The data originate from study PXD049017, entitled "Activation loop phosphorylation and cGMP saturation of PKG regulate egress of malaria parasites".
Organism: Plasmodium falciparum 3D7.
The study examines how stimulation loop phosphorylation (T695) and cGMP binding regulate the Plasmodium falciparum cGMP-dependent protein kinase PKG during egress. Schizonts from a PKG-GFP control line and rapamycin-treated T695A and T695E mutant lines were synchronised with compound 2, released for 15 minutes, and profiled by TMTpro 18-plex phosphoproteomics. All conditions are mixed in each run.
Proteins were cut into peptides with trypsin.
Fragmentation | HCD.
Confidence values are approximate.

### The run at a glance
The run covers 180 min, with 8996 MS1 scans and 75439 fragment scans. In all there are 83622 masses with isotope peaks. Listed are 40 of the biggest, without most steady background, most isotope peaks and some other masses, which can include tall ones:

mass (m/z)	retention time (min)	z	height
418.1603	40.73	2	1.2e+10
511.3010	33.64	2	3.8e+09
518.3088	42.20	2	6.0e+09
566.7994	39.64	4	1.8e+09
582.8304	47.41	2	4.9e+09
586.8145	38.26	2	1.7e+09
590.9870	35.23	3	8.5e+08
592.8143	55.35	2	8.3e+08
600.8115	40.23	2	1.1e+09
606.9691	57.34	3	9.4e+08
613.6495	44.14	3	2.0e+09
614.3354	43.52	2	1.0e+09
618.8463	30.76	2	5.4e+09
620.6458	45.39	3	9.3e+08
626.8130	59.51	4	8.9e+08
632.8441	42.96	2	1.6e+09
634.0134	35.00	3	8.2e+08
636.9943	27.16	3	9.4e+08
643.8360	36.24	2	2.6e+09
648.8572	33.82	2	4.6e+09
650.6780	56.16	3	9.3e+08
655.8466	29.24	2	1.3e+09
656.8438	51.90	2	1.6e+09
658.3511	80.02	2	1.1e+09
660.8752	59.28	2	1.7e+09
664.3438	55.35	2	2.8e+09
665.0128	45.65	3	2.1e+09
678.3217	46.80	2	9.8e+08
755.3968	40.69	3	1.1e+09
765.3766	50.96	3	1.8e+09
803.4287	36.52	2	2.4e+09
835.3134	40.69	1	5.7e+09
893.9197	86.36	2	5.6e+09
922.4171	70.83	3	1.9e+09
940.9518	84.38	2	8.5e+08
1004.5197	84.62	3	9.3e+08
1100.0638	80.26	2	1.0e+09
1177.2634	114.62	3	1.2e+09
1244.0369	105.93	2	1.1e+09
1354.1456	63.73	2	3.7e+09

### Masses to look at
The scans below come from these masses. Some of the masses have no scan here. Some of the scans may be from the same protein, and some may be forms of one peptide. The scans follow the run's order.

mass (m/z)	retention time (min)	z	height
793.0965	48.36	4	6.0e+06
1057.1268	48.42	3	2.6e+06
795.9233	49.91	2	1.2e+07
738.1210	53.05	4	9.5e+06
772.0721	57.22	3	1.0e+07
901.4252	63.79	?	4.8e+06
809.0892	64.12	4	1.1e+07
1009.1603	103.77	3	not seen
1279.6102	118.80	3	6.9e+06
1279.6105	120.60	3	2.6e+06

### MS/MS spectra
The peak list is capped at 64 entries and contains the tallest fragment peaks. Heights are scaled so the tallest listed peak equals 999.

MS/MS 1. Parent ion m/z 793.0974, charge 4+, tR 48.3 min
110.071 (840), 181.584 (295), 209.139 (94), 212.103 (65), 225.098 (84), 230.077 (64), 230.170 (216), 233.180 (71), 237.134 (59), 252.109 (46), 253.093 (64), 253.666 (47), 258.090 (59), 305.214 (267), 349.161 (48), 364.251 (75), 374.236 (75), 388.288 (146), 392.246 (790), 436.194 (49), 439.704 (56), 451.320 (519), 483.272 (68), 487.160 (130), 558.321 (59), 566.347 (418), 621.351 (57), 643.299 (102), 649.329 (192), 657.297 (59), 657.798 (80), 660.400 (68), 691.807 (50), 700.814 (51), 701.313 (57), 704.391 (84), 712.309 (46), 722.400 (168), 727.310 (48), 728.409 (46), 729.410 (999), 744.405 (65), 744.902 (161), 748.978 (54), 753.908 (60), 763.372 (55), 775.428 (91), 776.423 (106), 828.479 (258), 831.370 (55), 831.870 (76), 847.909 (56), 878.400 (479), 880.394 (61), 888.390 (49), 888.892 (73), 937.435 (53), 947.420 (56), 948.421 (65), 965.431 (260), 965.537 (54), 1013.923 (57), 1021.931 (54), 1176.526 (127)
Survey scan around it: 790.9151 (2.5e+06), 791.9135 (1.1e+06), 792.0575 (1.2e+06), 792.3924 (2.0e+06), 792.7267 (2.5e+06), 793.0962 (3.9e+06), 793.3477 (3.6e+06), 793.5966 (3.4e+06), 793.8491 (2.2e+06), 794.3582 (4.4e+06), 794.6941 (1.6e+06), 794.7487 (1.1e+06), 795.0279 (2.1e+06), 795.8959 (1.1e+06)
Matched peaks: 451.32 [y1], 566.35 [y2], 729.41 [y3], 828.48 [y4], 965.54 [y5], 483.27 [y5^2], 392.25 [b1], 649.33 [b3], 763.37 [b4], 878.40 [b5], 965.43 [b6], 1176.53 [b8], 657.30 [b9^2], 700.81 [b10^2], 831.37 [b12^2], 888.39 [b13^2], 947.42 [b6-H2O], 691.81 [b10-H2O^2], 364.25 [a1], 937.44 [a6], 209.14 [internal-HV-CO], 212.10 [internal-PN], 225.10 [internal-HS], 230.08 [internal-ND], 237.13 [internal-HV], 252.11 [internal-NH], 253.09 [internal-DH], 258.09 [internal-PC(cam)], 349.16 [internal-PNH], 436.19 [internal-SPNH], 487.16 [internal-PC(cam)ND], 110.07 [immonium H], 305.21 [whole tag], 657.80 [b9^2 iso1], 701.31 [b10^2 iso1], 831.87 [b12^2 iso1], 888.89 [b13^2 iso1], 948.42 [b6-H2O iso1]
Plausible peptides:
- (tmtpro)-SPC(cam)NDSPNHSFNNM(ox)S(ph)DHVYDK(tmtpro) (high)
From: Vacuolar protein sorting-associated protein 9, putative (PF3D7_0815800, Q8IAZ5)

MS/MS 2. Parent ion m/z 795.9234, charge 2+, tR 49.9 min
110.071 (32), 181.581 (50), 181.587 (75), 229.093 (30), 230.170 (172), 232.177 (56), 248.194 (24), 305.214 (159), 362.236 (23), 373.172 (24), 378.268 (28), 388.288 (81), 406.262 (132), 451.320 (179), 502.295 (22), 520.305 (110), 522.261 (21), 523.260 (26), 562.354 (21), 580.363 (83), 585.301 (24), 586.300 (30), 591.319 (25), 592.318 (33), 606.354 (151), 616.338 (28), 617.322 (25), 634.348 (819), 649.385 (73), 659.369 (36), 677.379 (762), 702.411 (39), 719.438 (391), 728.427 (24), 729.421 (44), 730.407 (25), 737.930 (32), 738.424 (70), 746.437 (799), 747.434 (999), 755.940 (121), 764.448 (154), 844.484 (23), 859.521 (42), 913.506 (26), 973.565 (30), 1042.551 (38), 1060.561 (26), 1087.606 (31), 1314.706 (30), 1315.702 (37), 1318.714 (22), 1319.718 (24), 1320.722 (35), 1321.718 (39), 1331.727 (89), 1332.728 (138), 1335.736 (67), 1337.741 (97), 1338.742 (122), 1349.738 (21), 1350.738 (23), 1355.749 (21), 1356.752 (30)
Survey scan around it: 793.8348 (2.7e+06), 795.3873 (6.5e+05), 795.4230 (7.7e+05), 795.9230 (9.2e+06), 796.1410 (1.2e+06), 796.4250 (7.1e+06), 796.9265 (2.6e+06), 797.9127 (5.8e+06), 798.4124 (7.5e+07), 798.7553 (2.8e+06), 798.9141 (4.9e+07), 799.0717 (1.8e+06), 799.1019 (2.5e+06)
Matched peaks: 451.32 [y1], 580.36 [y2], 406.26 [b1], 520.31 [b2], 634.35 [b3], 747.43 [b4], 844.48 [b5], 562.35 [y2-H2O], 649.39 [y3-H3PO4], 746.44 [y4-H3PO4], 859.52 [y5-H3PO4], 973.57 [y6-H3PO4], 1087.61 [y7-H3PO4], 502.30 [b2-H2O], 616.34 [b3-H2O], 617.32 [b3-NH3], 729.42 [b4-H2O], 730.41 [b4-NH3], 913.51 [b6-H3PO4], 1042.55 [b7-H3PO4], 378.27 [a1], 606.35 [a3], 719.44 [a4], 229.09 [internal-NN], 305.21 [whole tag]
Plausible peptides:
- (tmtpro)-TNNIPS(ph)EK(tmtpro) (very high)
From: Vacuolar protein sorting-associated protein 9, putative (PF3D7_0815800, Q8IAZ5)

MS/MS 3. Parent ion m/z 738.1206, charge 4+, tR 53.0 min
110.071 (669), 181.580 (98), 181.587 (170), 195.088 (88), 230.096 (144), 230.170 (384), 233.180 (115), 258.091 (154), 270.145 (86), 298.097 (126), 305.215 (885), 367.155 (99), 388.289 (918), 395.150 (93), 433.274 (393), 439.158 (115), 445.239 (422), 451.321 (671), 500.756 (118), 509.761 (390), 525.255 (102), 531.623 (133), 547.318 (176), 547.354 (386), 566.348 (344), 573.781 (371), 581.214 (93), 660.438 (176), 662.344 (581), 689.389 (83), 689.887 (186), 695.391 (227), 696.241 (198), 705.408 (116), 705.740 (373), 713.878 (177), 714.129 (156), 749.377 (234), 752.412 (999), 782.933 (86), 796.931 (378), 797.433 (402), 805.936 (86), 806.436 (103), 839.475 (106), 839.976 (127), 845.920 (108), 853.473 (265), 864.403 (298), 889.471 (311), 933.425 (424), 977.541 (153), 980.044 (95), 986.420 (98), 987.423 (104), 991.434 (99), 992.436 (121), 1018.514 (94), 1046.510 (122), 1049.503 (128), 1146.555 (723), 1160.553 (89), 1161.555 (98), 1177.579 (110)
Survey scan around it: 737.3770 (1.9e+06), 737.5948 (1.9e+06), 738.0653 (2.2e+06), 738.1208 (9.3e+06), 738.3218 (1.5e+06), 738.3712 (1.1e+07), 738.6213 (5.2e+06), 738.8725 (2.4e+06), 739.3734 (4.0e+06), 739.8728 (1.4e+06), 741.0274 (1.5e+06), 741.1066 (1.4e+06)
Matched peaks: 451.32 [y1], 566.35 [y2], 695.39 [y3], 752.41 [y4], 889.47 [y5], 445.24 [y5^2], 1049.50 [y6], 525.26 [y6^2], 1146.56 [y7], 573.78 [y7^2], 433.27 [b1], 547.32 [b2], 662.34 [b3], 749.38 [b4], 864.40 [b5], 845.92 [b9^2], 933.43 [b6-H3PO4], 1046.51 [b7-H3PO4], 1160.55 [b8-H3PO4], 796.93 [b9-H3PO4^2], 853.47 [b10-H3PO4^2], 195.09 [internal-HG], 230.10 [internal-PC(cam)-CO], 258.09 [internal-PC(cam)], 298.10 [internal-C(cam)H], 395.15 [internal-PC(cam)H], 439.16 [internal-HGED], 547.35 [internal-NK(tmtpro)], 581.21 [internal-PC(cam)HGE], 660.44 [internal-INK(tmtpro)], 696.24 [internal-PC(cam)HGED], 110.07 [immonium H], 305.22 [whole tag], 797.43 [b9-H3PO4^2 iso1], 1161.56 [b8-H3PO4 iso1]
Plausible peptides:
- (tmtpro)-QNDSDS(ph)INK(tmtpro)IPC(cam)HGEDK(tmtpro) (very high)
From: Vacuolar protein sorting-associated protein 9, putative (PF3D7_0815800, Q8IAZ5)

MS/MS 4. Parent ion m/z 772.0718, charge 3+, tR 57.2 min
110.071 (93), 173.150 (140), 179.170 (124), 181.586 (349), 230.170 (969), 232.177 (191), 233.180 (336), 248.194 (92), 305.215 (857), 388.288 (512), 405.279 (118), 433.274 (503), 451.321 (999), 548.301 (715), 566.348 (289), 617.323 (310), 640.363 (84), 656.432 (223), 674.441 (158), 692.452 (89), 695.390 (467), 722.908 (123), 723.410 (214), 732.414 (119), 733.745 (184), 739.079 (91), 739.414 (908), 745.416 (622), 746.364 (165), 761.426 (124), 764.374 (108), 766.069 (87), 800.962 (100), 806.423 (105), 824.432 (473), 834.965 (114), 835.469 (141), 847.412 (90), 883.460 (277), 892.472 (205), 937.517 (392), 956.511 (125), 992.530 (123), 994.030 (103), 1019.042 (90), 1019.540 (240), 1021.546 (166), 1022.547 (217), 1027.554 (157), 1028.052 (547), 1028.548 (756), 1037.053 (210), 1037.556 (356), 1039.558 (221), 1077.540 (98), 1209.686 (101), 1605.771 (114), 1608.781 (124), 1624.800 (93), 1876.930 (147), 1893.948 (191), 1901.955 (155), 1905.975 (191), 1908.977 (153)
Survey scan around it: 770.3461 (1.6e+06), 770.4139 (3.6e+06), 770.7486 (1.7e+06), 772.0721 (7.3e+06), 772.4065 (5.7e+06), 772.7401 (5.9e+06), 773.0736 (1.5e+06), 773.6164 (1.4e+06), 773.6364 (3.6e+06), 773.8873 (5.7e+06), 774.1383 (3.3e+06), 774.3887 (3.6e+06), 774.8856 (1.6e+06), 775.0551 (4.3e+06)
Matched peaks: 451.32 [y1], 566.35 [y2], 695.39 [y3], 824.43 [y4], 937.52 [y5], 433.27 [b1], 548.30 [b2], 806.42 [y4-H2O], 834.97 [y9-H3PO4^2], 617.32 [b3-H3PO4], 746.36 [b4-H3PO4], 847.41 [b5-H3PO4], 640.36 [b6-H3PO4^2], 761.43 [b8-H3PO4^2], 883.46 [b10-H3PO4^2], 405.28 [a1], 739.41 [p-H3PO4^3], 766.07 [p-H2O^3], 305.22 [whole tag], 835.47 [y9-H3PO4^2 iso1]
Plausible peptides:
- (tmtpro)-QDS(ph)ETK(tmtpro)LEEDK(tmtpro) (low)
- (tmtpro)-QDSET(ph)K(tmtpro)LEEDK(tmtpro) (low)
From: Vacuolar protein sorting-associated protein 9, putative (PF3D7_0815800, Q8IAZ5)

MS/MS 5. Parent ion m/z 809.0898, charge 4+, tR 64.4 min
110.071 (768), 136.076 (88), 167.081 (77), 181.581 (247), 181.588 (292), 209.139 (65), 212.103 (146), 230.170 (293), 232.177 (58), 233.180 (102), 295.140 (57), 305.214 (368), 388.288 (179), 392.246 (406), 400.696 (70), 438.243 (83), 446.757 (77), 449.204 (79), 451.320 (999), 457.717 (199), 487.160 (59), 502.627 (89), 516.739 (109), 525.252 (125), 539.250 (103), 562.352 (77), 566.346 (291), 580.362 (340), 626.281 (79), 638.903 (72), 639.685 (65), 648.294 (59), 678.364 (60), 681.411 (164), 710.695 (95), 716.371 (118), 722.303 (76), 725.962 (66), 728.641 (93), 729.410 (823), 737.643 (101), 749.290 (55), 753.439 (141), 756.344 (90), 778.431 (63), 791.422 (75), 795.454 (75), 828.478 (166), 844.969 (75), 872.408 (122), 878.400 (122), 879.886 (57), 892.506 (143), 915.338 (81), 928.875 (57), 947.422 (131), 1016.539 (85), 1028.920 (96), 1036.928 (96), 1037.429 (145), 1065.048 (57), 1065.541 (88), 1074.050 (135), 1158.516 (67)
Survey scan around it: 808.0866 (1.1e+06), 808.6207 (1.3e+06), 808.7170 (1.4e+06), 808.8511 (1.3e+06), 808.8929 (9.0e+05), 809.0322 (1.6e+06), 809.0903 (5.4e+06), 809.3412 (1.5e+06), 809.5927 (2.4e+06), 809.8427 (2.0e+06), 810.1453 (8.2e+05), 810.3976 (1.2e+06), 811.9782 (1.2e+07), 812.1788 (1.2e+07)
Against scan 1, the neutral mass is about 63.97 Da heavier. The peaks in common include that scan's b1, b5, y1, y2, y3 and y4.
Matched peaks: 451.32 [y1], 566.35 [y2], 729.41 [y3], 828.48 [y4], 392.25 [b1], 878.40 [b5], 947.42 [b6-H3PO4], 1158.52 [b8-H3PO4], 648.29 [b9-H3PO4^2], 212.10 [internal-PN], 487.16 [internal-PC(cam)ND], 110.07 [immonium H], 136.08 [immonium Y], 305.21 [whole tag]
Plausible peptides:
- (tmtpro)-SPC(cam)NDS(ph)PNHS(ph)FNNMSDHVYDK(tmtpro) (low)
- (tmtpro)-SPC(cam)NDS(ph)PNHSFNNMS(ph)DHVYDK(tmtpro) (very low)
From: Vacuolar protein sorting-associated protein 9, putative (PF3D7_0815800, Q8IAZ5)

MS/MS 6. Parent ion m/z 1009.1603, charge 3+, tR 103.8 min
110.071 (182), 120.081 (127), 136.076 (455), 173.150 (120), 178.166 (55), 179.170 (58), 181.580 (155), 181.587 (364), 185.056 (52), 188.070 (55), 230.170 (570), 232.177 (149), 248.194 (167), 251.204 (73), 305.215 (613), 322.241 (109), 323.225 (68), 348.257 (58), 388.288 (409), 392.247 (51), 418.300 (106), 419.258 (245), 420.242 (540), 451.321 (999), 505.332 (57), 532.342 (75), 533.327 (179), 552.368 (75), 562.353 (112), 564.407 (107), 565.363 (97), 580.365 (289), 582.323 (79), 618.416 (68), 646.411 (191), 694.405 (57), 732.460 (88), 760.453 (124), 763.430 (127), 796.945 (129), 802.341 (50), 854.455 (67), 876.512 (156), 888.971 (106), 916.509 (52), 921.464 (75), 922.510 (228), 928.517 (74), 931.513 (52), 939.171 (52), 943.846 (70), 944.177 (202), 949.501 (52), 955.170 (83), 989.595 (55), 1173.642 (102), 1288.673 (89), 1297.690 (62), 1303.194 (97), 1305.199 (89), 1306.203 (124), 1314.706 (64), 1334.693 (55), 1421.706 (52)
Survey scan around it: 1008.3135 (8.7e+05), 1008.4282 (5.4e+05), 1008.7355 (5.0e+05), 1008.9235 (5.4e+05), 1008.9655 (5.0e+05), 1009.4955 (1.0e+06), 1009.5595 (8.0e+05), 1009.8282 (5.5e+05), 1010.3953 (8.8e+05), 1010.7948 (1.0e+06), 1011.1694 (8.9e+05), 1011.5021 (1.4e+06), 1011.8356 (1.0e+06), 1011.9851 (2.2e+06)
Matched peaks: 451.32 [y1], 580.37 [y2], 694.41 [y3], 420.24 [b1], 533.33 [b2], 646.41 [b3], 760.45 [b4], 562.35 [y2-H2O], 763.43 [y4-H3PO4], 876.51 [y5-H3PO4], 989.60 [y6-H3PO4], 1421.71 [y10-H3PO4], 392.25 [a1], 505.33 [a2], 618.42 [a3], 732.46 [a4], 305.22 [whole tag]
Plausible peptides:
- (tmtpro)-DLLNM(ox)S(ph)K(tmtpro)DDDSILS(ph)NEK(tmtpro) (moderate)
- (tmtpro)-DLLNM(ox)SK(tmtpro)DDDS(ph)ILS(ph)NEK(tmtpro) (very low)
From: Vacuolar protein sorting-associated protein 9, putative (PF3D7_0815800, Q8IAZ5)

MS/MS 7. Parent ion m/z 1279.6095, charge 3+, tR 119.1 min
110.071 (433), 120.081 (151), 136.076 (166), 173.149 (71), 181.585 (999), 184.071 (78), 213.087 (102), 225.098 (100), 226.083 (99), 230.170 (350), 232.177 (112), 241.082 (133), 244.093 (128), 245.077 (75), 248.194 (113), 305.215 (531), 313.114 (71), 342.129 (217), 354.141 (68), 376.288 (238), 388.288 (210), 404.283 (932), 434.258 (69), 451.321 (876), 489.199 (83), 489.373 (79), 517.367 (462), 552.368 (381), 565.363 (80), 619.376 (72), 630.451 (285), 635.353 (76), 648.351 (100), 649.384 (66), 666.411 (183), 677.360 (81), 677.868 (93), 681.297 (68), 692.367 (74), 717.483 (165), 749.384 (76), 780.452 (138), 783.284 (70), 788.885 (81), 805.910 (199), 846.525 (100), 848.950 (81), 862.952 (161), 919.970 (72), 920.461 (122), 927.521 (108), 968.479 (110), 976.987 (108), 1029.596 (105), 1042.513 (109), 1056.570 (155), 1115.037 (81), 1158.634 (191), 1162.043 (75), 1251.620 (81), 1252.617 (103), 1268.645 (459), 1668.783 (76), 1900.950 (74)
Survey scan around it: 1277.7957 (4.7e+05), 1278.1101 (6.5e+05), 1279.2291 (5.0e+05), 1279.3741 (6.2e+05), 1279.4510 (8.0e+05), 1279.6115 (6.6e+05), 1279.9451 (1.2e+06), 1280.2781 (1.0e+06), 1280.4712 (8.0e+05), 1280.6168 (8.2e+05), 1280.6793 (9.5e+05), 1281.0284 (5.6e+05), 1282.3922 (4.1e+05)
Matched peaks: 451.32 [y1], 552.37 [y2], 666.41 [y3], 780.45 [y4], 927.52 [y5], 1056.57 [y6], 1268.65 [y8], 404.28 [b1], 517.37 [b2], 630.45 [b3], 717.48 [b4], 846.53 [b5], 649.38 [y3-NH3], 1251.62 [y8-NH3], 1029.60 [b7-H3PO4], 1158.63 [b8-H3PO4], 648.35 [b9-H3PO4^2], 805.91 [b12-H3PO4^2], 919.97 [b14-H3PO4^2], 976.99 [b15-H3PO4^2], 1115.04 [b17-H3PO4^2], 376.29 [a1], 489.37 [a2], 213.09 [internal-PD], 225.10 [internal-HS], 226.08 [internal-NE-H2O], 244.09 [internal-NE], 245.08 [internal-DE], 342.13 [internal-PDE], 354.14 [internal-EHS], 489.20 [internal-PDEF], 110.07 [immonium H], 120.08 [immonium F], 305.22 [whole tag], 1252.62 [y8-NH3 iso1]
Plausible peptides:
- (tmtpro)-VILSES(ph)NEHSNNLDNFEEIPDEFNNTK(tmtpro) (very high)
From: Vacuolar protein sorting-associated protein 9, putative (PF3D7_0815800, Q8IAZ5)

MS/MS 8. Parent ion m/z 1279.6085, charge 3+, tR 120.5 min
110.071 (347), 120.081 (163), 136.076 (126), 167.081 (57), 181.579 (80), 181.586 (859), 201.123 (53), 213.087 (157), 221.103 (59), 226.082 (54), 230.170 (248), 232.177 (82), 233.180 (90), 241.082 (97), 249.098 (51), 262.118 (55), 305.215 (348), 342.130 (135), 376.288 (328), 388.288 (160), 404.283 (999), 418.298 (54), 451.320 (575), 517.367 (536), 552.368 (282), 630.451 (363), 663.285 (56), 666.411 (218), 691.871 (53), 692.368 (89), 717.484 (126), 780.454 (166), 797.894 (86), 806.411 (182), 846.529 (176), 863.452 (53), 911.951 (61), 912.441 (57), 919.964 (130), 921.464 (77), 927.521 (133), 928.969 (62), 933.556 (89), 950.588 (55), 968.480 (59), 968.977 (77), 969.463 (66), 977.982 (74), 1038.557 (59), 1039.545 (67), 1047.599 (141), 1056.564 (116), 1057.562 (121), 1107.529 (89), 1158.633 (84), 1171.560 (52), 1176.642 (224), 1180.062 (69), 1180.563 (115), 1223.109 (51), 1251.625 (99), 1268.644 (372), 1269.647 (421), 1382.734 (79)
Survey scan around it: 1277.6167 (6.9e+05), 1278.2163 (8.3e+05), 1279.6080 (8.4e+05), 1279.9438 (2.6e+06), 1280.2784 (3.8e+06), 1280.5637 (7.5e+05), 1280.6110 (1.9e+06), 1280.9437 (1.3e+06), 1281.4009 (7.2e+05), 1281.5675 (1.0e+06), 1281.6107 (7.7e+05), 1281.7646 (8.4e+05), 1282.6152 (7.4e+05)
The same precursor as scan 7. A modification may sit on another residue here, which would move the fragments between the two sites. Recurring here: scan 7's b5, y1, y2, y3, y4, y5, y6 and y8.
Matched peaks: 451.32 [y1], 552.37 [y2], 666.41 [y3], 780.45 [y4], 927.52 [y5], 1056.56 [y6], 1268.64 [y8], 404.28 [b1], 517.37 [b2], 630.45 [b3], 717.48 [b4], 846.53 [b5], 933.56 [b6], 1047.60 [b7], 1176.64 [b8], 1038.56 [y6-H2O], 1039.55 [y6-NH3], 1251.63 [y8-NH3], 1158.63 [b8-H2O], 1382.73 [b10-H3PO4], 691.87 [b10-H3PO4^2], 919.96 [b14-H3PO4^2], 376.29 [a1], 201.12 [internal-LS], 213.09 [internal-PD], 262.12 [internal-NF], 342.13 [internal-PDE], 110.07 [immonium H], 120.08 [immonium F], 305.22 [whole tag], 1057.56 [y6 iso1], 1269.65 [y8 iso1]
Plausible peptides:
- (tmtpro)-VILSESNEHS(ph)NNLDNFEEIPDEFNNTK(tmtpro) (very high)
From: Vacuolar protein sorting-associated protein 9, putative (PF3D7_0815800, Q8IAZ5)

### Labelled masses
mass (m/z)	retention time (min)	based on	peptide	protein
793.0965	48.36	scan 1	(tmtpro)-SPC(cam)NDSPNHSFNNM(ox)S(ph)DHVYDK(tmtpro)	Vacuolar protein sorting-associated protein 9, putative (Q8IAZ5)
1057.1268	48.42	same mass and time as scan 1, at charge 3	(tmtpro)-SPC(cam)NDSPNHSFNNM(ox)S(ph)DHVYDK(tmtpro)	Vacuolar protein sorting-associated protein 9, putative (Q8IAZ5)
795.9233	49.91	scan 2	(tmtpro)-TNNIPS(ph)EK(tmtpro)	Vacuolar protein sorting-associated protein 9, putative (Q8IAZ5)
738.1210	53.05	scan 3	(tmtpro)-QNDSDS(ph)INK(tmtpro)IPC(cam)HGEDK(tmtpro)	Vacuolar protein sorting-associated protein 9, putative (Q8IAZ5)
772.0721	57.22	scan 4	(tmtpro)-QDS(ph)ETK(tmtpro)LEEDK(tmtpro) (site uncertain)	Vacuolar protein sorting-associated protein 9, putative (Q8IAZ5)
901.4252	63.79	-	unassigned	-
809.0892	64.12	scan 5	(tmtpro)-SPC(cam)NDS(ph)PNHS(ph)FNNMSDHVYDK(tmtpro) (site uncertain)	Vacuolar protein sorting-associated protein 9, putative (Q8IAZ5)
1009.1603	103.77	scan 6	(tmtpro)-DLLNM(ox)S(ph)K(tmtpro)DDDSILS(ph)NEK(tmtpro) (site uncertain)	Vacuolar protein sorting-associated protein 9, putative (Q8IAZ5)
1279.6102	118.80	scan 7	(tmtpro)-VILSES(ph)NEHSNNLDNFEEIPDEFNNTK(tmtpro)	Vacuolar protein sorting-associated protein 9, putative (Q8IAZ5)
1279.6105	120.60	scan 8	(tmtpro)-VILSESNEHS(ph)NNLDNFEEIPDEFNNTK(tmtpro)	Vacuolar protein sorting-associated protein 9, putative (Q8IAZ5)

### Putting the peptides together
- Scans 1, 2, 3, 4, 5, 6, 7 and 8: 6 peptides of Vacuolar protein sorting-associated protein 9, putative (PF3D7_0815800, Q8IAZ5). These scans cover residues 616-636, 656-663, 762-778, 789-799, 830-846 and 851-877 of its 1833 residues.